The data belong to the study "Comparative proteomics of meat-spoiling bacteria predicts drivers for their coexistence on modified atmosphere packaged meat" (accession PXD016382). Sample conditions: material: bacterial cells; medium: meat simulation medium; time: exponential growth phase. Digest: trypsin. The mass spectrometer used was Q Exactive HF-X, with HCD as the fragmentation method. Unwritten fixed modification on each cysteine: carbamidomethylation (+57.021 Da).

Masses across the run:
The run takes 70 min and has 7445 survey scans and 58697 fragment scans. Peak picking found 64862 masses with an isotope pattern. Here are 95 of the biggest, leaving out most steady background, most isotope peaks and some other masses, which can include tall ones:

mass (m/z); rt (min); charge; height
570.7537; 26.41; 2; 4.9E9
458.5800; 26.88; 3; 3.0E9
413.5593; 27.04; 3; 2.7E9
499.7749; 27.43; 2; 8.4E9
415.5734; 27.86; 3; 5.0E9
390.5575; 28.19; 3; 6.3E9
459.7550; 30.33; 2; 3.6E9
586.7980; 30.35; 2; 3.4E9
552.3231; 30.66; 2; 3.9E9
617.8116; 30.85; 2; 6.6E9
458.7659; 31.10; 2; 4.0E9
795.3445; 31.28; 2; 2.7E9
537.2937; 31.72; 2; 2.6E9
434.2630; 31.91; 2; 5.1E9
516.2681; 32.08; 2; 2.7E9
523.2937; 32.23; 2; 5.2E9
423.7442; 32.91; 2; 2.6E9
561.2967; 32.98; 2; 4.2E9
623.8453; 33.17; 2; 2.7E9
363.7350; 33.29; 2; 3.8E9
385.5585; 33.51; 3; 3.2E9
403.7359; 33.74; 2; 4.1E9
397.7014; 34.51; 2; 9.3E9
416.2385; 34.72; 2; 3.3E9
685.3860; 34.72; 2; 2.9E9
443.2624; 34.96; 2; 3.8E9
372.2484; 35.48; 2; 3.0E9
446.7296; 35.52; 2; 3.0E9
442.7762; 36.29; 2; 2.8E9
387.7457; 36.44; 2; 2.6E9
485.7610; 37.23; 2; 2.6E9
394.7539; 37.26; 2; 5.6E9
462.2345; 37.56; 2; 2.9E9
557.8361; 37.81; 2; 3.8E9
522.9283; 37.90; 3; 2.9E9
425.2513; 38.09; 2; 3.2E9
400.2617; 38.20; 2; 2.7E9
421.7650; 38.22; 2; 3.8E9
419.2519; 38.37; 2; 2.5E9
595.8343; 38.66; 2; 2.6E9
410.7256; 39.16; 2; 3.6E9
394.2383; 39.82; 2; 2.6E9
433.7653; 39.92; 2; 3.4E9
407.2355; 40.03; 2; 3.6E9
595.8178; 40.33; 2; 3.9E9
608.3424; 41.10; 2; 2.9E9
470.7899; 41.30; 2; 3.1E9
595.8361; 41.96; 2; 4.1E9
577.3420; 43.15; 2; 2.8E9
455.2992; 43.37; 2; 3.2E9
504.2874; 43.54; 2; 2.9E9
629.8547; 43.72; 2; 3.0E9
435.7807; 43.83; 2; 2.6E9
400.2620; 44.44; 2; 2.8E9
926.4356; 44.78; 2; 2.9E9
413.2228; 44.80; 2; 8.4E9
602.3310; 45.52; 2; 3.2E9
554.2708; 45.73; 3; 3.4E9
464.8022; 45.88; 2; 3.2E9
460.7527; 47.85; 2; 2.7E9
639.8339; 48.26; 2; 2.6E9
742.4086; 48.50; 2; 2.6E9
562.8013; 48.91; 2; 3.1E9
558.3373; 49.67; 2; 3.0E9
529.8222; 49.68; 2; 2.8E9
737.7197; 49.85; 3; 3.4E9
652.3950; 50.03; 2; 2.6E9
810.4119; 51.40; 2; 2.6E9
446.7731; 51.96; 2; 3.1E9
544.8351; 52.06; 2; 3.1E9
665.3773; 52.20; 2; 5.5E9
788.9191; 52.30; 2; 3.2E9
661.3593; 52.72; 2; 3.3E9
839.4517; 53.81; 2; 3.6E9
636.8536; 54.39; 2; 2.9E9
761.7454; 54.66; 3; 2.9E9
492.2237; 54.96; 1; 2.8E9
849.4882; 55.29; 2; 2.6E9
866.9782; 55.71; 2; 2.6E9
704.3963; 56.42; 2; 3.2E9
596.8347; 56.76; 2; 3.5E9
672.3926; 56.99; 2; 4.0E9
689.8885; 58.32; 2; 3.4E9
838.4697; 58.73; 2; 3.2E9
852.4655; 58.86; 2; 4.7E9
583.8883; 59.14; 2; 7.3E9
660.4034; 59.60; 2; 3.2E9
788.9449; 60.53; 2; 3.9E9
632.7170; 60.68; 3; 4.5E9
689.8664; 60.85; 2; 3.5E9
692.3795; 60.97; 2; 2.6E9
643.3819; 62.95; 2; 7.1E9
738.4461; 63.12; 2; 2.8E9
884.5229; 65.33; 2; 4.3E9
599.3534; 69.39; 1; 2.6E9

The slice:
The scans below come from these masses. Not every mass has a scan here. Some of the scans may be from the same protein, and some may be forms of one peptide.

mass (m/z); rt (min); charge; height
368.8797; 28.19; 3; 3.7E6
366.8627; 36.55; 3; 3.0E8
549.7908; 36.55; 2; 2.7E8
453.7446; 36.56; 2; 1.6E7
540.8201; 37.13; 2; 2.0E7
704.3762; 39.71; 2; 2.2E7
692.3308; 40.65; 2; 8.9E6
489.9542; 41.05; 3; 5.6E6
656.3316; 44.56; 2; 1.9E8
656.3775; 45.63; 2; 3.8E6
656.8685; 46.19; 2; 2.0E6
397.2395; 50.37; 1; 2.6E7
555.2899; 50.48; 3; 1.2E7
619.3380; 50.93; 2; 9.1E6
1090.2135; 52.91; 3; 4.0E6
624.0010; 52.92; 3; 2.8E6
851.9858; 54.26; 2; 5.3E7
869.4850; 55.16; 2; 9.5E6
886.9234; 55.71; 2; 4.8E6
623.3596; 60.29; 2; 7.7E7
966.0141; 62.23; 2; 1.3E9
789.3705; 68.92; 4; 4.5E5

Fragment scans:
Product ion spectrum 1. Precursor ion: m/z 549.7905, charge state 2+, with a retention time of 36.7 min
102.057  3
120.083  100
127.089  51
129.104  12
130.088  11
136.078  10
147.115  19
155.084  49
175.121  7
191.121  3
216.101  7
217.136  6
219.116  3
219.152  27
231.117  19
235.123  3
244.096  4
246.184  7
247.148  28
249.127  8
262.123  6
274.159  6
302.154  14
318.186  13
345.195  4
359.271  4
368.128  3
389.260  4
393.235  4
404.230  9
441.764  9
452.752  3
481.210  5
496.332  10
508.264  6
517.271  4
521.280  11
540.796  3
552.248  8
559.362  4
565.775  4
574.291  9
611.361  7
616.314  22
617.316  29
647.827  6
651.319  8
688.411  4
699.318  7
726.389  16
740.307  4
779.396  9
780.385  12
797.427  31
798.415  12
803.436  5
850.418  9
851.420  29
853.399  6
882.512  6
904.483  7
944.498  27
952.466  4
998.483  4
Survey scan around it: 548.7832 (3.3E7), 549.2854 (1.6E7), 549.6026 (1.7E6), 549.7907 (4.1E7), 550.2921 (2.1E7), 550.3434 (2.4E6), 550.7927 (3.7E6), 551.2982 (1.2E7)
Best candidate: GPFADDHLVK - 0.99
Interpreted peaks:
102.057  3 = ?
120.083  100 = imm(F)
127.089  51 = a2
129.104  12 = y1-18
130.088  11 = y1-17
136.078  10 = ?
147.115  19 = y1
155.084  49 = b2
175.121  7 = ?
191.121  3 = internal FA-28
216.101  7 = ?
217.136  6 = ?
219.116  3 = internal FA
219.152  27 = ?
231.117  19 = ?
235.123  3 = ?
244.096  4 = ?
246.184  7 = y2
247.148  28 = ?
249.127  8 = ?
262.123  6 = ?
274.159  6 = a3
302.154  14 = b3
318.186  13 = ?
345.195  4 = ?
359.271  4 = y3
368.128  3 = internal DDH
389.260  4 = ?
393.235  4 = ?
404.230  9 = ?
441.764  9 = ?
452.752  3 = ?
481.210  5 = internal DDHL
496.332  10 = y4
508.264  6 = ?
517.271  4 = ?
521.280  11 = y9^2+
540.796  3 = ?
552.248  8 = ?
559.362  4 = ?
565.775  4 = ?
574.291  9 = ?
611.361  7 = y5
616.314  22 = ?
617.316  29 = ?
647.827  6 = ?
651.319  8 = ?
688.411  4 = ?
699.318  7 = ?
726.389  16 = y6
740.307  4 = b7
779.396  9 = ?
780.385  12 = ?
797.427  31 = y7
798.415  12 = ?
803.436  5 = ?
850.418  9 = ?
851.420  29 = ?
853.399  6 = b8
882.512  6 = ?
904.483  7 = ?
944.498  27 = y8
952.466  4 = b9
998.483  4 = ?

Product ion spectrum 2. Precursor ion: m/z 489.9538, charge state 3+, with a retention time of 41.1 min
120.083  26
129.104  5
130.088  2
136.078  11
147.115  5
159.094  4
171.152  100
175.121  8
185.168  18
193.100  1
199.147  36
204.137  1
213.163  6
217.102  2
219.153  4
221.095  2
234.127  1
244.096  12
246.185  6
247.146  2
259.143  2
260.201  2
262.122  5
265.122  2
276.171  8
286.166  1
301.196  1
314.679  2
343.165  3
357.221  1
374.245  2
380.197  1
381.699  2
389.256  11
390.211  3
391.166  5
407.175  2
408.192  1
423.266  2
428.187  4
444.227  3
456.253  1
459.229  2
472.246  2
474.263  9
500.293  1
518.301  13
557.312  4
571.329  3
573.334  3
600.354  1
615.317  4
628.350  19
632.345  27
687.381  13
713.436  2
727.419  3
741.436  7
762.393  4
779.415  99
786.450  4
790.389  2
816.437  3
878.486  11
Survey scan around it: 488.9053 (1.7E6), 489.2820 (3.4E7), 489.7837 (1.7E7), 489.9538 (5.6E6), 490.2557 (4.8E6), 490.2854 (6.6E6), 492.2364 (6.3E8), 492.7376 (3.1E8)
Best candidate: RTDAIALVGPNGVGK - 0.90
Interpreted peaks:
120.083  26 = ?
129.104  5 = y1-18
130.088  2 = y1-17
136.078  11 = ?
147.115  5 = y1
159.094  4 = ?
171.152  100 = ?
175.121  8 = ?
185.168  18 = ?
193.100  1 = ?
199.147  36 = ?
204.137  1 = y2
213.163  6 = ?
217.102  2 = ?
219.153  4 = ?
221.095  2 = ?
234.127  1 = ?
244.096  12 = ?
246.185  6 = ?
247.146  2 = ?
259.143  2 = ?
260.201  2 = ?
262.122  5 = ?
265.122  2 = ?
276.171  8 = ?
286.166  1 = y6^2+
301.196  1 = ?
314.679  2 = b6^2+
343.165  3 = ?
357.221  1 = ?
374.245  2 = ?
380.197  1 = ?
381.699  2 = ?
389.256  11 = ?
390.211  3 = ?
391.166  5 = ?
407.175  2 = ?
408.192  1 = ?
423.266  2 = ?
428.187  4 = ?
444.227  3 = b4
456.253  1 = ?
459.229  2 = ?
472.246  2 = ?
474.263  9 = ?
500.293  1 = ?
518.301  13 = ?
557.312  4 = b5
571.329  3 = y6
573.334  3 = ?
600.354  1 = a6
615.317  4 = ?
628.350  19 = b6
632.345  27 = ?
687.381  13 = ?
713.436  2 = a7
727.419  3 = y8
741.436  7 = b7
762.393  4 = ?
779.415  99 = ?
786.450  4 = ?
790.389  2 = ?
816.437  3 = ?
878.486  11 = ?
Probably mixed in: VVFNEITR, charge 2, m/z 489.28; its peaks: y1 175.121, b2 199.147, y2 276.171, y3 389.256, y4 518.301, y5 632.345, y6 779.415, y7 878.486

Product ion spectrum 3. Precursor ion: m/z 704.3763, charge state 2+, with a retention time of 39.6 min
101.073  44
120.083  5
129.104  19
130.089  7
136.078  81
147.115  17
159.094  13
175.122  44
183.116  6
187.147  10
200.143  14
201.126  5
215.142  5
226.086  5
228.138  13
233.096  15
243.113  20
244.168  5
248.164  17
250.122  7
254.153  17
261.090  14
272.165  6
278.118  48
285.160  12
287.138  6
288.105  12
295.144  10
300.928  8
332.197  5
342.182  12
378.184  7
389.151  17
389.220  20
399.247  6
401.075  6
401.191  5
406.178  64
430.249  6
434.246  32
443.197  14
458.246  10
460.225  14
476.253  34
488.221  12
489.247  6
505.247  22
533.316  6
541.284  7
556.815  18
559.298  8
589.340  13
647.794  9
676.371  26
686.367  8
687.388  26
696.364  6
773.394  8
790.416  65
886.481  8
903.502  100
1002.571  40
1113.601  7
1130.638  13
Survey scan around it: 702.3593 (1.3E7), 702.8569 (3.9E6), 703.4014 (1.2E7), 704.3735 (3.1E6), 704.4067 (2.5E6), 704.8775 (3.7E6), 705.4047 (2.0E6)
Best candidate: YNQVINSLSGGQK - 0.99
Interpreted peaks:
101.073  44 = imm(Q)
120.083  5 = ?
129.104  19 = y1-18
130.089  7 = y1-17
136.078  81 = imm(Y)
147.115  17 = y1
159.094  13 = ?
175.122  44 = ?
183.116  6 = internal SL-18
187.147  10 = ?
200.143  14 = internal QV-28
201.126  5 = internal SL
215.142  5 = ?
226.086  5 = ?
228.138  13 = internal QV
233.096  15 = ?
243.113  20 = internal NQ
244.168  5 = ?
248.164  17 = ?
250.122  7 = a2
254.153  17 = ?
261.090  14 = b2-17
272.165  6 = ?
278.118  48 = b2
285.160  12 = ?
287.138  6 = ?
288.105  12 = ?
295.144  10 = ?
300.928  8 = ?
332.197  5 = y3
342.182  12 = internal NQV
378.184  7 = a3
389.151  17 = b3-17
389.220  20 = y4
399.247  6 = ?
401.075  6 = ?
401.191  5 = ?
406.178  64 = b3
430.249  6 = ?
434.246  32 = ?
443.197  14 = ?
458.246  10 = y5-18
460.225  14 = ?
476.253  34 = y5
488.221  12 = b4-17
489.247  6 = ?
505.247  22 = b4
533.316  6 = ?
541.284  7 = ?
556.815  18 = y11-18^2+
559.298  8 = ?
589.340  13 = y6
647.794  9 = ?
676.371  26 = y7
686.367  8 = ?
687.388  26 = ?
696.364  6 = ?
773.394  8 = y8-17
790.416  65 = y8
886.481  8 = y9-17
903.502  100 = y9
1002.571  40 = y10
1113.601  7 = y11-17
1130.638  13 = y11

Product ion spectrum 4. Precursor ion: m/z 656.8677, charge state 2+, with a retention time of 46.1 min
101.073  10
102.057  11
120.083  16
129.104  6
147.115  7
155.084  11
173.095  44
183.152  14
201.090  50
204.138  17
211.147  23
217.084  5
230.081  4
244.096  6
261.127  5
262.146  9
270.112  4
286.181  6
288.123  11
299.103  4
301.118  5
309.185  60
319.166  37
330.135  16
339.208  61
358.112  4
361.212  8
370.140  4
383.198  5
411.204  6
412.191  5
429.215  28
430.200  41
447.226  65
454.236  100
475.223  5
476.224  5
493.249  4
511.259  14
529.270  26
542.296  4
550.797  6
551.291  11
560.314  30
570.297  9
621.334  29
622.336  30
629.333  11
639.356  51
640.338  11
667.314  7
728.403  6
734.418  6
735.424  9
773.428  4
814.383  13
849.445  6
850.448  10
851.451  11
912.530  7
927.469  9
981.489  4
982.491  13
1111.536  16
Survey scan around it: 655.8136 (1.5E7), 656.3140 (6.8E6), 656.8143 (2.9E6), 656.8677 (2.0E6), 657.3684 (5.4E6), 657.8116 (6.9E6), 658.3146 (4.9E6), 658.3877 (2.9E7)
Best candidate: TDAIALVGPN[Deamidated]GVGK - 0.50; else another sequence or form - 0.50
Interpreted peaks:
101.073  10 = ?
102.057  11 = ?
120.083  16 = ?
129.104  6 = y1-18
147.115  7 = y1
155.084  11 = ?
173.095  44 = ?
183.152  14 = ?
201.090  50 = ?
204.138  17 = y2
211.147  23 = ?
217.084  5 = b2
230.081  4 = ?
244.096  6 = ?
261.127  5 = ?
262.146  9 = ?
270.112  4 = b3-18
286.181  6 = y3-17
288.123  11 = b3
299.103  4 = ?
301.118  5 = ?
309.185  60 = ?
319.166  37 = ?
330.135  16 = ?
339.208  61 = ?
358.112  4 = ?
361.212  8 = ?
370.140  4 = ?
383.198  5 = b4-18
411.204  6 = ?
412.191  5 = ?
429.215  28 = ?
430.200  41 = ?
447.226  65 = ?
454.236  100 = b5-18
475.223  5 = ?
476.224  5 = ?
493.249  4 = ?
511.259  14 = ?
529.270  26 = ?
542.296  4 = ?
550.797  6 = ?
551.291  11 = ?
560.314  30 = ?
570.297  9 = ?
621.334  29 = ?
622.336  30 = ?
629.333  11 = y7
639.356  51 = ?
640.338  11 = ?
667.314  7 = ?
728.403  6 = y8
734.418  6 = ?
735.424  9 = ?
773.428  4 = ?
814.383  13 = ?
849.445  6 = ?
850.448  10 = ?
851.451  11 = ?
912.530  7 = y10
927.469  9 = ?
981.489  4 = ?
982.491  13 = ?
1111.536  16 = ?

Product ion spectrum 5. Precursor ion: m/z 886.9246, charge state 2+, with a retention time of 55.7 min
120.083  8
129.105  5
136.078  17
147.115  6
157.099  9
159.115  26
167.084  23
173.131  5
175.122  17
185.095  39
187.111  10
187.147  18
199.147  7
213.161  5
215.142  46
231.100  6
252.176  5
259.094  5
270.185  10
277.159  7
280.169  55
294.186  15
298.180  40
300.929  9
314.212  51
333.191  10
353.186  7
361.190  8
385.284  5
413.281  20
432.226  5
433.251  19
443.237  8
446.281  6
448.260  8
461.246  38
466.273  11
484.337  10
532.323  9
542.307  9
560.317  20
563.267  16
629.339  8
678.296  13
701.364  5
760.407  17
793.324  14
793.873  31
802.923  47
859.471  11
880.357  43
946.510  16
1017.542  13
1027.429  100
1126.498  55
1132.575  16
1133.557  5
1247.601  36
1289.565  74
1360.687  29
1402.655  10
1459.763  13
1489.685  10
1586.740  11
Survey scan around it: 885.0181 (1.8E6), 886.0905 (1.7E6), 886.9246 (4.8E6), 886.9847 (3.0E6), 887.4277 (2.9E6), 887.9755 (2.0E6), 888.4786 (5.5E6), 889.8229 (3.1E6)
Best candidate: SVPSIYVFSDDMAGER - 0.99
Interpreted peaks:
120.083  8 = imm(F)
129.105  5 = ?
136.078  17 = imm(Y)
147.115  6 = ?
157.099  9 = internal PS-28
159.115  26 = a2
167.084  23 = internal PS-18
173.131  5 = ?
175.122  17 = y1
185.095  39 = internal PS
187.111  10 = b2
187.147  18 = ?
199.147  7 = ?
213.161  5 = ?
215.142  46 = ?
231.100  6 = ?
252.176  5 = ?
259.094  5 = ?
270.185  10 = ?
277.159  7 = internal IY
280.169  55 = internal PSI-18
294.186  15 = ?
298.180  40 = internal PSI
300.929  9 = ?
314.212  51 = ?
333.191  10 = ?
353.186  7 = b4-18
361.190  8 = y3
385.284  5 = ?
413.281  20 = ?
432.226  5 = y4
433.251  19 = ?
443.237  8 = ?
446.281  6 = ?
448.260  8 = ?
461.246  38 = internal PSIY
466.273  11 = b5-18
484.337  10 = ?
532.323  9 = ?
542.307  9 = ?
560.317  20 = internal PSIYV
563.267  16 = y5
629.339  8 = b6-18
678.296  13 = y6
701.364  5 = ?
760.407  17 = ?
793.324  14 = y7
793.873  31 = y14^2+
802.923  47 = ?
859.471  11 = ?
880.357  43 = y8
946.510  16 = ?
1017.542  13 = ?
1027.429  100 = y9
1126.498  55 = y10
1132.575  16 = ?
1133.557  5 = ?
1247.601  36 = ?
1289.565  74 = y11
1360.687  29 = ?
1402.655  10 = y12
1459.763  13 = ?
1489.685  10 = y13
1586.740  11 = y14
Probably mixed in: TLVVIDDASVNAEISAR, charge 2, m/z 886.98; its peaks: b2 215.142, b3 314.212, y3 333.191, b4 413.281, y4 446.281, y7 760.407, y8 859.471, y9 946.510, y10 1017.542, y11 1132.575, y12 1247.601, y13 1360.687, y14 1459.763

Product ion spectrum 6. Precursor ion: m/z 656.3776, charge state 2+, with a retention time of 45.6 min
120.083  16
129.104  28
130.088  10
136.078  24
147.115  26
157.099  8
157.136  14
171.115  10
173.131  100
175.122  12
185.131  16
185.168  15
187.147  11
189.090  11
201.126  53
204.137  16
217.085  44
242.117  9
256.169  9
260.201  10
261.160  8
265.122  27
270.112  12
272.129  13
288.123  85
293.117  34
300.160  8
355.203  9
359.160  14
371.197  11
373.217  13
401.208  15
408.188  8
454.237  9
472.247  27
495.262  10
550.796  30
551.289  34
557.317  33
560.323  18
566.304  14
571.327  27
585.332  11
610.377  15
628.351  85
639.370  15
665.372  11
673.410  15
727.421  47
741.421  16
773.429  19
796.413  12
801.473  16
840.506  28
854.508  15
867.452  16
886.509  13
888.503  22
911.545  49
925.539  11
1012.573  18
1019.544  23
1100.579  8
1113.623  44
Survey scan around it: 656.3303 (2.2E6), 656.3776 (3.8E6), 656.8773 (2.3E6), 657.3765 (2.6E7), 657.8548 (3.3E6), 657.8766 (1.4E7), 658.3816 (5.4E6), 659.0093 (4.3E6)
Relative to scan 2, the neutral mass is about 156.10 Da lighter. Recurring here: scan 2's y1, y2, y6 and y8. Moved by the same mass: scan 2's b4 to 288.123 (b3 here), b5 to 401.208 (b4 here), b6 to 472.247 (b5 here), b7 to 585.332 (b6 here).
Best candidate: TDAIALVGPNGVGK - 0.99
Interpreted peaks:
120.083  16 = ?
129.104  28 = y1-18
130.088  10 = y1-17
136.078  24 = ?
147.115  26 = y1
157.099  8 = ?
157.136  14 = ?
171.115  10 = ?
173.131  100 = ?
175.122  12 = ?
185.131  16 = ?
185.168  15 = ?
187.147  11 = ?
189.090  11 = a2
201.126  53 = ?
204.137  16 = y2
217.085  44 = b2
242.117  9 = ?
256.169  9 = internal AIA
260.201  10 = ?
261.160  8 = ?
265.122  27 = ?
270.112  12 = b3-18
272.129  13 = ?
288.123  85 = b3
293.117  34 = ?
300.160  8 = internal DAI
355.203  9 = ?
359.160  14 = ?
371.197  11 = internal DAIA
373.217  13 = ?
401.208  15 = b4
408.188  8 = ?
454.237  9 = b5-18
472.247  27 = b5
495.262  10 = ?
550.796  30 = ?
551.289  34 = ?
557.317  33 = ?
560.323  18 = ?
566.304  14 = ?
571.327  27 = y6
585.332  11 = b6
610.377  15 = ?
628.351  85 = y7
639.370  15 = ?
665.372  11 = ?
673.410  15 = ?
727.421  47 = y8
741.421  16 = b8
773.429  19 = ?
796.413  12 = ?
801.473  16 = ?
840.506  28 = y9
854.508  15 = ?
867.452  16 = ?
886.509  13 = ?
888.503  22 = ?
911.545  49 = y10
925.539  11 = ?
1012.573  18 = ?
1019.544  23 = ?
1100.579  8 = ?
1113.623  44 = ?
Probably mixed in: TVTSALMHNVLK, charge 2, m/z 657.37; its peaks: b2 201.126, y2 260.201, y5 610.377, y7 854.508, y8 925.539, y9 1012.573, y10 1113.623

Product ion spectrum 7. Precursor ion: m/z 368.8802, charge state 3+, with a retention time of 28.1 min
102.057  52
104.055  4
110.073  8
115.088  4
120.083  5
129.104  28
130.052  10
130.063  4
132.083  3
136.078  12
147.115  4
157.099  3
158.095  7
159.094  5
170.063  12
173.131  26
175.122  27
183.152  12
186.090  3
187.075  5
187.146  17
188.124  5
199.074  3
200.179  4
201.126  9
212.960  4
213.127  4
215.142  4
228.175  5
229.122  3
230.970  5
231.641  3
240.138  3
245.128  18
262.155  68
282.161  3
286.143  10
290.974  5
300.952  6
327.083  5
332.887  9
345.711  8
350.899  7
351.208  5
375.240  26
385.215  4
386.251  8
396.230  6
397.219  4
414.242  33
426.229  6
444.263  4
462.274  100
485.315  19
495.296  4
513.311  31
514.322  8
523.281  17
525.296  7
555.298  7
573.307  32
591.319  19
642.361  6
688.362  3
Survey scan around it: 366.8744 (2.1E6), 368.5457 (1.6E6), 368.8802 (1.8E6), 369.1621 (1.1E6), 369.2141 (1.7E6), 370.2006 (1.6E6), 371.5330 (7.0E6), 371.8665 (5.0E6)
Best candidate: unidentified

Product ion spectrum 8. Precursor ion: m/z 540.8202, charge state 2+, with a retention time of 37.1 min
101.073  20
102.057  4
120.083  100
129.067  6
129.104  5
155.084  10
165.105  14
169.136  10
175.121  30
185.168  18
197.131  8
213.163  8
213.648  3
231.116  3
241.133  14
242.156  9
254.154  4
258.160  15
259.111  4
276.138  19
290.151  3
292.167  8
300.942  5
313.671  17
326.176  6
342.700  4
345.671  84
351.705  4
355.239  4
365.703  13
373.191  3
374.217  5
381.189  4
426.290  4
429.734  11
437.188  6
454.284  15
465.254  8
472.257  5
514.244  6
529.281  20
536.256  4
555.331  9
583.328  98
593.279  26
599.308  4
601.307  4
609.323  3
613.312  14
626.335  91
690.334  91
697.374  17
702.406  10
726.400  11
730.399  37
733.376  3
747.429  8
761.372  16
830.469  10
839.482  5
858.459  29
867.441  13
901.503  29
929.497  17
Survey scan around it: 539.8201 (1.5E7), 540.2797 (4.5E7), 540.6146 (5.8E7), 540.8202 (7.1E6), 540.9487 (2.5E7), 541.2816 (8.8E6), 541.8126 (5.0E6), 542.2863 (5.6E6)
Best candidate: GALLIVSHDR - 0.90
Interpreted peaks:
101.073  20 = a2
102.057  4 = ?
120.083  100 = ?
129.067  6 = b2
129.104  5 = ?
155.084  10 = ?
165.105  14 = ?
169.136  10 = ?
175.121  30 = y1
185.168  18 = ?
197.131  8 = ?
213.163  8 = ?
213.648  3 = ?
231.116  3 = ?
241.133  14 = ?
242.156  9 = b3
254.154  4 = ?
258.160  15 = ?
259.111  4 = ?
276.138  19 = ?
290.151  3 = y2
292.167  8 = ?
300.942  5 = ?
313.671  17 = ?
326.176  6 = ?
342.700  4 = ?
345.671  84 = ?
351.705  4 = ?
355.239  4 = b4
365.703  13 = ?
373.191  3 = ?
374.217  5 = ?
381.189  4 = ?
426.290  4 = ?
429.734  11 = ?
437.188  6 = ?
454.284  15 = ?
465.254  8 = ?
472.257  5 = ?
514.244  6 = y4
529.281  20 = ?
536.256  4 = ?
555.331  9 = ?
583.328  98 = ?
593.279  26 = ?
599.308  4 = ?
601.307  4 = ?
609.323  3 = ?
613.312  14 = y5
626.335  91 = ?
690.334  91 = ?
697.374  17 = ?
702.406  10 = ?
726.400  11 = y6
730.399  37 = ?
733.376  3 = ?
747.429  8 = ?
761.372  16 = ?
830.469  10 = ?
839.482  5 = y7
858.459  29 = ?
867.441  13 = ?
901.503  29 = ?
929.497  17 = ?
Probably mixed in: TRPVEFQAPGVM[Oxidation]DR, charge 3, m/z 540.28; its peaks: b2 258.160, y3 437.188, b4 454.284, y4 536.256, b5 583.328, y5 593.279, y6 690.334, b6 730.399, y7 761.372, b7 858.459, b8 929.497

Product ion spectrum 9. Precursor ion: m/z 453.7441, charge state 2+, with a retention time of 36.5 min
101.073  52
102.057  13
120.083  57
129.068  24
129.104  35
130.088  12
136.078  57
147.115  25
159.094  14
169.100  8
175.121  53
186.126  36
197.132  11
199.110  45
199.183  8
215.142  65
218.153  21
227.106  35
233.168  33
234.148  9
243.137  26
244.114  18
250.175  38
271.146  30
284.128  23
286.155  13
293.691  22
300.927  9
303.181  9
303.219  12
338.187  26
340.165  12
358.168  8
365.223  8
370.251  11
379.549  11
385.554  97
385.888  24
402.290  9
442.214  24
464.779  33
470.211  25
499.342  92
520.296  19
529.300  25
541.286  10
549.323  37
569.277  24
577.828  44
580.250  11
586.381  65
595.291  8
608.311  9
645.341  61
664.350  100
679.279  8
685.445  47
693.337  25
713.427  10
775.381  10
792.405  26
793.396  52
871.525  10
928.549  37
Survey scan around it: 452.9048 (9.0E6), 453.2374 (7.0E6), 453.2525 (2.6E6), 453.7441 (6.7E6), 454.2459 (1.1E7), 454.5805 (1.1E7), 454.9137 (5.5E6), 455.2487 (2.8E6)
Best candidate: LEDFVQR - 0.98
Interpreted peaks:
101.073  52 = imm(Q)
102.057  13 = imm(E)
120.083  57 = imm(F)
129.068  24 = ?
129.104  35 = ?
130.088  12 = ?
136.078  57 = ?
147.115  25 = ?
159.094  14 = ?
169.100  8 = ?
175.121  53 = y1
186.126  36 = ?
197.132  11 = ?
199.110  45 = ?
199.183  8 = ?
215.142  65 = a2
218.153  21 = ?
227.106  35 = ?
233.168  33 = ?
234.148  9 = ?
243.137  26 = b2
244.114  18 = ?
250.175  38 = ?
271.146  30 = ?
284.128  23 = ?
286.155  13 = y2-17
293.691  22 = ?
300.927  9 = ?
303.181  9 = y2
303.219  12 = ?
338.187  26 = ?
340.165  12 = ?
358.168  8 = b3
365.223  8 = ?
370.251  11 = ?
379.549  11 = ?
385.554  97 = ?
385.888  24 = ?
402.290  9 = ?
442.214  24 = ?
464.779  33 = ?
470.211  25 = ?
499.342  92 = ?
520.296  19 = ?
529.300  25 = ?
541.286  10 = ?
549.323  37 = y4
569.277  24 = ?
577.828  44 = ?
580.250  11 = ?
586.381  65 = ?
595.291  8 = ?
608.311  9 = ?
645.341  61 = ?
664.350  100 = y5
679.279  8 = ?
685.445  47 = ?
693.337  25 = ?
713.427  10 = ?
775.381  10 = y6-18
792.405  26 = ?
793.396  52 = y6
871.525  10 = ?
928.549  37 = ?

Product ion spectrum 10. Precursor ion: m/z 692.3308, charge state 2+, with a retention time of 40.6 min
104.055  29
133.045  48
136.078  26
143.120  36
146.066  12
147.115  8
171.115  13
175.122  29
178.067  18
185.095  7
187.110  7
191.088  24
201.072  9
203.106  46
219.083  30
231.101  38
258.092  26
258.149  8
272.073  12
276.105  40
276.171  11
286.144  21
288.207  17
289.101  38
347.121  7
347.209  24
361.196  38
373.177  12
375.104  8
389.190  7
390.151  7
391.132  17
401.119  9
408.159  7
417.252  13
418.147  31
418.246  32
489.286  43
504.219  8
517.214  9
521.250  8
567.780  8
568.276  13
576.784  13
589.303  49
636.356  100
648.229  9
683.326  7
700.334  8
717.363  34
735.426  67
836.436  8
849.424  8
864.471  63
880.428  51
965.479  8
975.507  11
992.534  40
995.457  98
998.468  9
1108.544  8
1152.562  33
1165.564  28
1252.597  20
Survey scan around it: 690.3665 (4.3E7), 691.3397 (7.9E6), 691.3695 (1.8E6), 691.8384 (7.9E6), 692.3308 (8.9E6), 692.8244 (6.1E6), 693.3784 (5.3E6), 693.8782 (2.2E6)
Best candidate: MSGIDYQGDEIR - 0.90
Interpreted peaks:
104.055  29 = imm(M)
133.045  48 = ?
136.078  26 = imm(Y)
143.120  36 = ?
146.066  12 = ?
147.115  8 = ?
171.115  13 = ?
175.122  29 = y1
178.067  18 = ?
185.095  7 = ?
187.110  7 = ?
191.088  24 = a2
201.072  9 = b2-18
203.106  46 = ?
219.083  30 = b2
231.101  38 = ?
258.092  26 = b3-18
258.149  8 = internal SGI
272.073  12 = ?
276.105  40 = b3
276.171  11 = ?
286.144  21 = internal GID
288.207  17 = y2
289.101  38 = ?
347.121  7 = ?
347.209  24 = ?
361.196  38 = a4
373.177  12 = internal SGID
375.104  8 = ?
389.190  7 = b4
390.151  7 = ?
391.132  17 = ?
401.119  9 = ?
408.159  7 = ?
417.252  13 = y3
418.147  31 = ?
418.246  32 = ?
489.286  43 = ?
504.219  8 = b5
517.214  9 = ?
521.250  8 = ?
567.780  8 = ?
568.276  13 = ?
576.784  13 = ?
589.303  49 = y5
636.356  100 = ?
648.229  9 = ?
683.326  7 = ?
700.334  8 = y6-17
717.363  34 = y6
735.426  67 = ?
836.436  8 = ?
849.424  8 = ?
864.471  63 = ?
880.428  51 = y7
965.479  8 = ?
975.507  11 = ?
992.534  40 = ?
995.457  98 = y8
998.468  9 = ?
1108.544  8 = y9
1152.562  33 = ?
1165.564  28 = y10
1252.597  20 = y11

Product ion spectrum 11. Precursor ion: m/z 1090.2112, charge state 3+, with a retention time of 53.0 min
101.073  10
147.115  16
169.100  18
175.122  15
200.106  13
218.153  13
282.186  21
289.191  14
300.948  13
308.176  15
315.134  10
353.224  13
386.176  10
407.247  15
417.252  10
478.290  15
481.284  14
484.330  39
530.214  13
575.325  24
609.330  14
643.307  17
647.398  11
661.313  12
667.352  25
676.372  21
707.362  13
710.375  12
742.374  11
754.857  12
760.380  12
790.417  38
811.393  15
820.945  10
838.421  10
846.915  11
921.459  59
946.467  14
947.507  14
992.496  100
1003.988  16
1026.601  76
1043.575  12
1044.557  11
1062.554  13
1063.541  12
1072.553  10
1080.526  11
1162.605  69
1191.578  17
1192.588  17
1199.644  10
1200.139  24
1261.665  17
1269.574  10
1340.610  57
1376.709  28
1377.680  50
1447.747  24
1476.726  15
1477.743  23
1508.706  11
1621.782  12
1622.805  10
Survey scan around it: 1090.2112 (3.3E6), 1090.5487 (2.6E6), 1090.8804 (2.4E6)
Best candidate: GHLVAMTGDGTNDAPALAQADVAVAMNTGTQAAK isolated at M+1 - 0.99
Interpreted peaks:
101.073  10 = imm(Q)
147.115  16 = y1
169.100  18 = internal AP
175.122  15 = ?
200.106  13 = internal AQ
218.153  13 = y2
282.186  21 = internal PAL
289.191  14 = y3
300.948  13 = ?
308.176  15 = b3
315.134  10 = internal QAD
353.224  13 = internal APAL
386.176  10 = internal AQAD
407.247  15 = b4
417.252  10 = y4
478.290  15 = b5
481.284  14 = internal PALAQ
484.330  39 = ?
530.214  13 = ?
575.325  24 = y6
609.330  14 = b6
643.307  17 = ?
647.398  11 = ?
661.313  12 = ?
667.352  25 = ?
676.372  21 = y7
707.362  13 = ?
710.375  12 = b7
742.374  11 = ?
754.857  12 = b16^2+
760.380  12 = ?
790.417  38 = y8
811.393  15 = b17^2+
820.945  10 = ?
838.421  10 = ?
846.915  11 = b18^2+
921.459  59 = y9
946.467  14 = b20^2+
947.507  14 = ?
992.496  100 = y10
1003.988  16 = b21^2+
1026.601  76 = ?
1043.575  12 = ?
1044.557  11 = ?
1062.554  13 = ?
1063.541  12 = ?
1072.553  10 = ?
1080.526  11 = b23-17^2+
1162.605  69 = y12
1191.578  17 = ?
1192.588  17 = ?
1199.644  10 = ?
1200.139  24 = ?
1261.665  17 = y13
1269.574  10 = b13
1340.610  57 = b14
1376.709  28 = y14
1377.680  50 = ?
1447.747  24 = y15
1476.726  15 = ?
1477.743  23 = ?
1508.706  11 = b16
1621.782  12 = b17
1622.805  10 = ?

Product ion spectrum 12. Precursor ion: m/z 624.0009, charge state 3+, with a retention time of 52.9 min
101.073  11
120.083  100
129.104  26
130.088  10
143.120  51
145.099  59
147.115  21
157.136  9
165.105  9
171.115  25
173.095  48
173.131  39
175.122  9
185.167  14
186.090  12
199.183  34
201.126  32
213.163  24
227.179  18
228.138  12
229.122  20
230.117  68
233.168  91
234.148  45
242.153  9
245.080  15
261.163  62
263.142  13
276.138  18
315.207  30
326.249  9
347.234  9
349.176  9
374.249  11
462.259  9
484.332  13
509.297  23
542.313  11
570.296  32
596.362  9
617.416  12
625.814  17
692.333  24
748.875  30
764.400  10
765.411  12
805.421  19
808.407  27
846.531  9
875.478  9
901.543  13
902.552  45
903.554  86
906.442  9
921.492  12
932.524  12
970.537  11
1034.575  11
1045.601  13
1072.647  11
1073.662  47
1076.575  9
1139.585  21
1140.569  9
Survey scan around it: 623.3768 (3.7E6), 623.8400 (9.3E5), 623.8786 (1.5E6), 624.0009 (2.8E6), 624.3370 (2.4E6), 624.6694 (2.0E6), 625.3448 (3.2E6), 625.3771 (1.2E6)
Best candidate: FLILDEPTNHLDIDSK - 0.99
Interpreted peaks:
101.073  11 = ?
120.083  100 = imm(F)
129.104  26 = y1-18
130.088  10 = y1-17
143.120  51 = ?
145.099  59 = ?
147.115  21 = y1
157.136  9 = ?
165.105  9 = ?
171.115  25 = ?
173.095  48 = ?
173.131  39 = ?
175.122  9 = ?
185.167  14 = ?
186.090  12 = ?
199.183  34 = ?
201.126  32 = ?
213.163  24 = ?
227.179  18 = ?
228.138  12 = ?
229.122  20 = ?
230.117  68 = ?
233.168  91 = a2
234.148  45 = y2
242.153  9 = ?
245.080  15 = ?
261.163  62 = b2
263.142  13 = ?
276.138  18 = ?
315.207  30 = ?
326.249  9 = ?
347.234  9 = ?
349.176  9 = y3
374.249  11 = b3
462.259  9 = y4
484.332  13 = ?
509.297  23 = ?
542.313  11 = ?
570.296  32 = y10^2+
596.362  9 = ?
617.416  12 = ?
625.814  17 = y11-18^2+
692.333  24 = y12^2+
748.875  30 = y13^2+
764.400  10 = ?
765.411  12 = ?
805.421  19 = y14^2+
808.407  27 = ?
846.531  9 = ?
875.478  9 = ?
901.543  13 = ?
902.552  45 = ?
903.554  86 = ?
906.442  9 = ?
921.492  12 = ?
932.524  12 = ?
970.537  11 = ?
1034.575  11 = ?
1045.601  13 = ?
1072.647  11 = ?
1073.662  47 = ?
1076.575  9 = ?
1139.585  21 = y10
1140.569  9 = ?

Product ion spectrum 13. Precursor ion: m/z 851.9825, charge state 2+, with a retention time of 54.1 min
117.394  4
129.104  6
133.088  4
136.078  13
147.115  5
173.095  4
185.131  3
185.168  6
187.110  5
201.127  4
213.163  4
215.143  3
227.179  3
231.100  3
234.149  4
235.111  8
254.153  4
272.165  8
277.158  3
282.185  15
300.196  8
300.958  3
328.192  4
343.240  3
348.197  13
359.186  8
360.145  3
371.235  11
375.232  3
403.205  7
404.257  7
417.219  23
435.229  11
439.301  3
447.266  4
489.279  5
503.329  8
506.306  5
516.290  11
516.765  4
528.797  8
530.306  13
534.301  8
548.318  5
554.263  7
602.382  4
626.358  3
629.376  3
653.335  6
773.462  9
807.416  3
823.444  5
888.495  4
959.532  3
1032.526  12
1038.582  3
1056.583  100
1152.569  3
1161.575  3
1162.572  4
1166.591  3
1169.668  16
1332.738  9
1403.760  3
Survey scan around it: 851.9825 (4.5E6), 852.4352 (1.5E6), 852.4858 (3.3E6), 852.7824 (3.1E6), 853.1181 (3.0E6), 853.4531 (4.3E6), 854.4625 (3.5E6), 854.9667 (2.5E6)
Best candidate: VSIAYLPADGNVVGLSK - 0.99
Interpreted peaks:
117.394  4 = ?
129.104  6 = y1-18
133.088  4 = ?
136.078  13 = imm(Y)
147.115  5 = y1
173.095  4 = ?
185.131  3 = internal IA
185.168  6 = ?
187.110  5 = b2
201.127  4 = internal SI
213.163  4 = ?
215.143  3 = ?
227.179  3 = ?
231.100  3 = ?
234.149  4 = y2
235.111  8 = internal AY
254.153  4 = internal SIA-18
272.165  8 = internal SIA
277.158  3 = internal YL
282.185  15 = b3-18
300.196  8 = b3
300.958  3 = ?
328.192  4 = ?
343.240  3 = a4
348.197  13 = internal IAY
359.186  8 = ?
360.145  3 = ?
371.235  11 = b4
375.232  3 = ?
403.205  7 = ?
404.257  7 = y4
417.219  23 = ?
435.229  11 = internal SIAY
439.301  3 = ?
447.266  4 = ?
489.279  5 = ?
503.329  8 = y5
506.306  5 = a5
516.290  11 = b5-18
516.765  4 = ?
528.797  8 = y11^2+
530.306  13 = ?
534.301  8 = b5
548.318  5 = ?
554.263  7 = internal PADGNV
602.382  4 = ?
626.358  3 = ?
629.376  3 = b6-18
653.335  6 = ?
773.462  9 = y8
807.416  3 = ?
823.444  5 = ?
888.495  4 = y9
959.532  3 = y10
1032.526  12 = ?
1038.582  3 = y11-18
1056.583  100 = y11
1152.569  3 = ?
1161.575  3 = ?
1162.572  4 = ?
1166.591  3 = ?
1169.668  16 = y12
1332.738  9 = y13
1403.760  3 = y14

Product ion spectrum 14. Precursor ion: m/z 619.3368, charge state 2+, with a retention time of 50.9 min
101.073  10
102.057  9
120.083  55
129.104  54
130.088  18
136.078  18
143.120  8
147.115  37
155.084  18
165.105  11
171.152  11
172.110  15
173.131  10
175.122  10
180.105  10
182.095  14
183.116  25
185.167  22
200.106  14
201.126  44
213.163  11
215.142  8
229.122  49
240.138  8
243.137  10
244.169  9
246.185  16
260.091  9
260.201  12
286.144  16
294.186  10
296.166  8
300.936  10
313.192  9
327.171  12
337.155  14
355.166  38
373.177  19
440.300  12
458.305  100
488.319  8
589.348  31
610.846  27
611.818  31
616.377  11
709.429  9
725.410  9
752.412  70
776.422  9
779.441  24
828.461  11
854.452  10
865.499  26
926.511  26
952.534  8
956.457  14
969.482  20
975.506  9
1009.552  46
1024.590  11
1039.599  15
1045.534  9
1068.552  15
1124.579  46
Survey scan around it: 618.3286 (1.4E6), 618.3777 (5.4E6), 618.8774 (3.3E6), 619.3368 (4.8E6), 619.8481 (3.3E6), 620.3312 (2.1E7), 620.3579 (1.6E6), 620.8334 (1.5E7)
Best candidate: IDGSIYMPTLK - 0.99
Interpreted peaks:
101.073  10 = ?
102.057  9 = ?
120.083  55 = ?
129.104  54 = y1-18
130.088  18 = y1-17
136.078  18 = imm(Y)
143.120  8 = ?
147.115  37 = y1
155.084  18 = ?
165.105  11 = ?
171.152  11 = ?
172.110  15 = ?
173.131  10 = ?
175.122  10 = ?
180.105  10 = ?
182.095  14 = ?
183.116  25 = ?
185.167  22 = ?
200.106  14 = ?
201.126  44 = a2
213.163  11 = ?
215.142  8 = internal TL
229.122  49 = b2
240.138  8 = ?
243.137  10 = ?
244.169  9 = ?
246.185  16 = ?
260.091  9 = internal DGS
260.201  12 = y2
286.144  16 = b3
294.186  10 = ?
296.166  8 = ?
300.936  10 = ?
313.192  9 = ?
327.171  12 = ?
337.155  14 = ?
355.166  38 = b4-18
373.177  19 = b4
440.300  12 = ?
458.305  100 = y4
488.319  8 = ?
589.348  31 = y5
610.846  27 = ?
611.818  31 = ?
616.377  11 = ?
709.429  9 = ?
725.410  9 = ?
752.412  70 = y6
776.422  9 = ?
779.441  24 = ?
828.461  11 = ?
854.452  10 = ?
865.499  26 = y7
926.511  26 = ?
952.534  8 = y8
956.457  14 = ?
969.482  20 = ?
975.506  9 = ?
1009.552  46 = y9
1024.590  11 = ?
1039.599  15 = ?
1045.534  9 = ?
1068.552  15 = ?
1124.579  46 = y10

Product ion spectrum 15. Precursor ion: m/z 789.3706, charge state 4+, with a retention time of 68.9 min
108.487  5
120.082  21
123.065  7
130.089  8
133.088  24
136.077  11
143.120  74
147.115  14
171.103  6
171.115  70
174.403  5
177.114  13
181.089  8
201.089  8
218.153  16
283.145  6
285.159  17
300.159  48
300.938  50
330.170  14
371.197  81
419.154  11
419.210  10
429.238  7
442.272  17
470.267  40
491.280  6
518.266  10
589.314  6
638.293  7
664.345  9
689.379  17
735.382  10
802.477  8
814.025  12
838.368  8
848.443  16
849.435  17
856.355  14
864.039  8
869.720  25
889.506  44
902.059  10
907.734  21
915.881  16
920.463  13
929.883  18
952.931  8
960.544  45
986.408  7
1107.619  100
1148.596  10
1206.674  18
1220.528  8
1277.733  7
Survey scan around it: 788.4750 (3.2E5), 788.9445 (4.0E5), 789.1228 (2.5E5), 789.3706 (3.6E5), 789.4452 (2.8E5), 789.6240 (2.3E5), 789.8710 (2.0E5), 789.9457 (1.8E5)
Best candidate: no reliable match

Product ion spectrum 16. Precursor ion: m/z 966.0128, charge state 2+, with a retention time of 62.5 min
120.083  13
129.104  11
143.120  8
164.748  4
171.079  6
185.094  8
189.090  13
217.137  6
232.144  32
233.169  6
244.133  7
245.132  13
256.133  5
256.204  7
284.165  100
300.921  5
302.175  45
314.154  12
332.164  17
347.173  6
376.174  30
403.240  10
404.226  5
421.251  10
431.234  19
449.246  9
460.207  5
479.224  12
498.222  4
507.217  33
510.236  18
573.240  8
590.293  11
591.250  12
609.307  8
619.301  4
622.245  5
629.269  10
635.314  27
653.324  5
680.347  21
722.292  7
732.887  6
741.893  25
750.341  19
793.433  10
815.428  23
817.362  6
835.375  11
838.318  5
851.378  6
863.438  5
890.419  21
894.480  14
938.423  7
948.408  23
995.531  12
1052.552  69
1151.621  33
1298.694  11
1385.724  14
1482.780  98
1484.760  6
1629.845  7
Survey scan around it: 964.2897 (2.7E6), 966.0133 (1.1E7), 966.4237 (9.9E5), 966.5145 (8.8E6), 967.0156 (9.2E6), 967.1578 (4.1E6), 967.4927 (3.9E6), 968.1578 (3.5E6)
Best candidate: STIFPSFVGTTIAVYDGR - 0.99
Interpreted peaks:
120.083  13 = imm(F)
129.104  11 = ?
143.120  8 = ?
164.748  4 = ?
171.079  6 = b2-18
185.094  8 = internal PS
189.090  13 = b2
217.137  6 = internal FP-28
232.144  32 = y2
233.169  6 = ?
244.133  7 = ?
245.132  13 = internal FP
256.133  5 = ?
256.204  7 = ?
284.165  100 = b3-18
300.921  5 = ?
302.175  45 = b3
314.154  12 = internal FPS-18
332.164  17 = internal FPS
347.173  6 = y3
376.174  30 = ?
403.240  10 = ?
404.226  5 = ?
421.251  10 = a4
431.234  19 = b4-18
449.246  9 = b4
460.207  5 = ?
479.224  12 = ?
498.222  4 = ?
507.217  33 = ?
510.236  18 = y4
573.240  8 = ?
590.293  11 = ?
591.250  12 = ?
609.307  8 = y5
619.301  4 = ?
622.245  5 = ?
629.269  10 = ?
635.314  27 = ?
653.324  5 = ?
680.347  21 = y6
722.292  7 = ?
732.887  6 = y14-18^2+
741.893  25 = y14^2+
750.341  19 = ?
793.433  10 = y7
815.428  23 = y15^2+
817.362  6 = ?
835.375  11 = ?
838.318  5 = ?
851.378  6 = ?
863.438  5 = ?
890.419  21 = ?
894.480  14 = y8
938.423  7 = ?
948.408  23 = ?
995.531  12 = y9
1052.552  69 = y10
1151.621  33 = y11
1298.694  11 = y12
1385.724  14 = y13
1482.780  98 = y14
1484.760  6 = ?
1629.845  7 = y15

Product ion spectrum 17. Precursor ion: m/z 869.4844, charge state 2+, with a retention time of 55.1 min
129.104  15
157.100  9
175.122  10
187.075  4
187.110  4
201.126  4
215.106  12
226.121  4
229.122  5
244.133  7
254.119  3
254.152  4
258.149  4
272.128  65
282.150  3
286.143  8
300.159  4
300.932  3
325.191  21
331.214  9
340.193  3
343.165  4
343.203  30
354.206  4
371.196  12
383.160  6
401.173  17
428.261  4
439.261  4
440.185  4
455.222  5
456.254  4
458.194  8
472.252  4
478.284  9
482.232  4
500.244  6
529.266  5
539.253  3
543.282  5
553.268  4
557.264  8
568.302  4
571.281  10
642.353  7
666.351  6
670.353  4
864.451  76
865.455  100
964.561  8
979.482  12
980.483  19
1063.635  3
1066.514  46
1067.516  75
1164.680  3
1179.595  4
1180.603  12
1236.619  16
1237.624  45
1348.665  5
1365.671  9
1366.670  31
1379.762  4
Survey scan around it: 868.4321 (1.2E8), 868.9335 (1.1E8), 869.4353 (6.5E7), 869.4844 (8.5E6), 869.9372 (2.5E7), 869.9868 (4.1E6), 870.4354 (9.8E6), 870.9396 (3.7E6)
Best candidate: SAVTGGTTVVSDYLVIR - 0.90
Interpreted peaks:
129.104  15 = ?
157.100  9 = ?
175.122  10 = y1
187.075  4 = ?
187.110  4 = ?
201.126  4 = ?
215.106  12 = ?
226.121  4 = ?
229.122  5 = ?
244.133  7 = ?
254.119  3 = ?
254.152  4 = ?
258.149  4 = b3
272.128  65 = ?
282.150  3 = ?
286.143  8 = ?
300.159  4 = ?
300.932  3 = ?
325.191  21 = ?
331.214  9 = ?
340.193  3 = ?
343.165  4 = ?
343.203  30 = ?
354.206  4 = ?
371.196  12 = ?
383.160  6 = ?
401.173  17 = ?
428.261  4 = ?
439.261  4 = ?
440.185  4 = ?
455.222  5 = ?
456.254  4 = ?
458.194  8 = ?
472.252  4 = ?
478.284  9 = ?
482.232  4 = ?
500.244  6 = ?
529.266  5 = ?
539.253  3 = ?
543.282  5 = ?
553.268  4 = ?
557.264  8 = ?
568.302  4 = ?
571.281  10 = ?
642.353  7 = ?
666.351  6 = ?
670.353  4 = ?
864.451  76 = ?
865.455  100 = ?
964.561  8 = y8
979.482  12 = ?
980.483  19 = ?
1063.635  3 = y9
1066.514  46 = ?
1067.516  75 = ?
1164.680  3 = y10
1179.595  4 = ?
1180.603  12 = ?
1236.619  16 = ?
1237.624  45 = ?
1348.665  5 = ?
1365.671  9 = ?
1366.670  31 = ?
1379.762  4 = y13

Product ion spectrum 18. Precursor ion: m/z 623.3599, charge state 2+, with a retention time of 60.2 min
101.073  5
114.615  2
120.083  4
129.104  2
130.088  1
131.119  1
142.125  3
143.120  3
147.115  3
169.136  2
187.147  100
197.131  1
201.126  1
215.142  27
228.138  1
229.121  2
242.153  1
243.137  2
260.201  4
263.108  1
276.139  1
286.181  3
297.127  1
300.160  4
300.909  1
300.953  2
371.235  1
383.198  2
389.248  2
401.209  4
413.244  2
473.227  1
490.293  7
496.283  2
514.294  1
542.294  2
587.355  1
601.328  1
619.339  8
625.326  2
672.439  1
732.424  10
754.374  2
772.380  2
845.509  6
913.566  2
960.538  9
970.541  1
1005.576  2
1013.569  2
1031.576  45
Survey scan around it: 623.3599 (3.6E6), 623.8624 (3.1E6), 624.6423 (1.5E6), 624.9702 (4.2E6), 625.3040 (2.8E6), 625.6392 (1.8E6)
Best candidate: TIADLIETELK - 0.99
Interpreted peaks:
101.073  5 = ?
114.615  2 = ?
120.083  4 = ?
129.104  2 = y1-18
130.088  1 = y1-17
131.119  1 = ?
142.125  3 = ?
143.120  3 = ?
147.115  3 = y1
169.136  2 = ?
187.147  100 = a2
197.131  1 = b2-18
201.126  1 = internal DL-28
215.142  27 = b2
228.138  1 = ?
229.121  2 = internal DL
242.153  1 = ?
243.137  2 = internal IE
260.201  4 = y2
263.108  1 = ?
276.139  1 = ?
286.181  3 = b3
297.127  1 = ?
300.160  4 = internal IAD
300.909  1 = ?
300.953  2 = ?
371.235  1 = y3-18
383.198  2 = b4-18
389.248  2 = y3
401.209  4 = b4
413.244  2 = internal IADL
473.227  1 = internal IETE
490.293  7 = y4
496.283  2 = b5-18
514.294  1 = b5
542.294  2 = ?
587.355  1 = ?
601.328  1 = y5-18
619.339  8 = y5
625.326  2 = ?
672.439  1 = ?
732.424  10 = y6
754.374  2 = ?
772.380  2 = ?
845.509  6 = y7
913.566  2 = ?
960.538  9 = y8
970.541  1 = ?
1005.576  2 = ?
1013.569  2 = y9-18
1031.576  45 = y9

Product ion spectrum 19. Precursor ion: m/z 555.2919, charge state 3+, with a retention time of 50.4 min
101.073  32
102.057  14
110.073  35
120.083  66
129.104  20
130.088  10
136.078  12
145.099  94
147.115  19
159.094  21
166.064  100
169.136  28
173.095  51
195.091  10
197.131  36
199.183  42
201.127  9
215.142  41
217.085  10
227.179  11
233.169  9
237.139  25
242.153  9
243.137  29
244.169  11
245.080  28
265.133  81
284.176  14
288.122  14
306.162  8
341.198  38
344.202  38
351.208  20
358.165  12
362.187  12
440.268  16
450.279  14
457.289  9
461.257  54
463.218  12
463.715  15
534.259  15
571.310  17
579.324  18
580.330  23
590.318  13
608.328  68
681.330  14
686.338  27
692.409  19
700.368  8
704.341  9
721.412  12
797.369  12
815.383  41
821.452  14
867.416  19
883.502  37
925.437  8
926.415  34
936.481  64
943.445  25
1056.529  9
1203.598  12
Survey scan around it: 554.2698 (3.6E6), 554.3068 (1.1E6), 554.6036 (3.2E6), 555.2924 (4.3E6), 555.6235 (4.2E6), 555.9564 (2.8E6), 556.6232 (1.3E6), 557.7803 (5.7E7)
Best candidate: [Formyl]-HVPVFIQEDMVGHK - 0.90
Interpreted peaks:
101.073  32 = imm(Q)
102.057  14 = imm(E)
110.073  35 = imm(H)
120.083  66 = imm(F)
129.104  20 = y1-18
130.088  10 = y1-17
136.078  12 = ?
145.099  94 = ?
147.115  19 = y1
159.094  21 = ?
166.064  100 = b1
169.136  28 = internal VP-28
173.095  51 = ?
195.091  10 = internal GH
197.131  36 = internal VP
199.183  42 = ?
201.127  9 = ?
215.142  41 = ?
217.085  10 = internal ED-28
227.179  11 = ?
233.169  9 = ?
237.139  25 = a2
242.153  9 = internal IQ
243.137  29 = ?
244.169  11 = ?
245.080  28 = internal ED
265.133  81 = b2
284.176  14 = y2
288.122  14 = ?
306.162  8 = ?
341.198  38 = y3
344.202  38 = internal PVF
351.208  20 = ?
358.165  12 = ?
362.187  12 = b3
440.268  16 = y4
450.279  14 = ?
457.289  9 = internal PVFI
461.257  54 = b4
463.218  12 = y8-18^2+
463.715  15 = y8-17^2+
534.259  15 = ?
571.310  17 = y5
579.324  18 = ?
580.330  23 = a5
590.318  13 = b5-18
608.328  68 = b5
681.330  14 = ?
686.338  27 = y6
692.409  19 = ?
700.368  8 = y12^2+
704.341  9 = ?
721.412  12 = b6
797.369  12 = y7-18
815.383  41 = y7
821.452  14 = ?
867.416  19 = ?
883.502  37 = ?
925.437  8 = y8-18
926.415  34 = y8-17
936.481  64 = ?
943.445  25 = y8
1056.529  9 = y9
1203.598  12 = y10

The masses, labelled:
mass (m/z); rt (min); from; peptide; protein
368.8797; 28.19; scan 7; unknown; -
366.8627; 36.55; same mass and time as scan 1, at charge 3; GPFADDHLVK; rpsS
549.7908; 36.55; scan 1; GPFADDHLVK; rpsS
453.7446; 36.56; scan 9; LEDFVQR; ABC transporter ATP-binding protein (A0A1D2L7Y9)
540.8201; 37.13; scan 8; GALLIVSHDR; ABC transporter ATP-binding protein (A0A1D2L7Y9)
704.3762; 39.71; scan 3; YNQVINSLSGGQK; ABC transporter ATP-binding protein (A0A1D2L7Y9)
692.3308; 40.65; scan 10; MSGIDYQGDEIR; kdpB
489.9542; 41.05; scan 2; RTDAIALVGPNGVGK; ABC transporter ATP-binding protein (A0A1D2L7Y9)
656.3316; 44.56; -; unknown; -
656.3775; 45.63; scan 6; TDAIALVGPNGVGK; ABC transporter ATP-binding protein (A0A1D2L7Y9)
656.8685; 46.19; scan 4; TDAIALVGPN[Deamidated]GVGK (uncertain); ABC transporter ATP-binding protein (A0A1D2L7Y9), if the peptide is right
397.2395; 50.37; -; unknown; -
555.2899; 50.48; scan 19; [Formyl]-HVPVFIQEDMVGHK; rpsS
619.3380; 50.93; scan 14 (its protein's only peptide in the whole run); IDGSIYMPTLK; Uncharacterized protein (A0A1D2LNY8) (rests on one peptide)
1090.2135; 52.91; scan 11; GHLVAMTGDGTNDAPALAQADVAVAMNTGTQAAK isolated at M+1; kdpB
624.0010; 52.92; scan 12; FLILDEPTNHLDIDSK; ABC transporter ATP-binding protein (A0A1D2L7Y9)
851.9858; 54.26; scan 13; VSIAYLPADGNVVGLSK; folE
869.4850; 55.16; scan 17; SAVTGGTTVVSDYLVIR; kdpB
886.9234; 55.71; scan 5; SVPSIYVFSDDMAGER; Putative Thioredoxin domain-containing protein (A0A2X0QWT0)
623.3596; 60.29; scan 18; TIADLIETELK; folE
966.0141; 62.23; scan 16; STIFPSFVGTTIAVYDGR; rpsS
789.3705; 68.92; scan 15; unknown; -

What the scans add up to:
- Scans 1, 16 and 19: 3 peptides of Small ribosomal subunit protein uS19 (rpsS, A0A1D2LH67). These scans cover residues 8-17, 38-55 and 57-70 of its 91 residues.
- Scans 2, 3, 6, 8, 9 and 12: 6 peptides of ABC transporter ATP-binding protein (CNY62_02695, A0A1D2L7Y9). These scans cover residues 160-172, 214-223, 276-282, 355-369 and 468-483 of its 642 residues. Scan 4 may belong here too.
- Scans 10, 11 and 17: 3 peptides of Potassium-transporting ATPase ATP-binding subunit (kdpB, A0A2X0RXI4). These scans cover residues 169-185, 384-395 and 511-544 of its 683 residues.
- Scans 13 and 18: 2 peptides of GTP cyclohydrolase 1 (folE, A0A1D2KB87). These scans cover residues 88-104 and 125-135 of its 186 residues.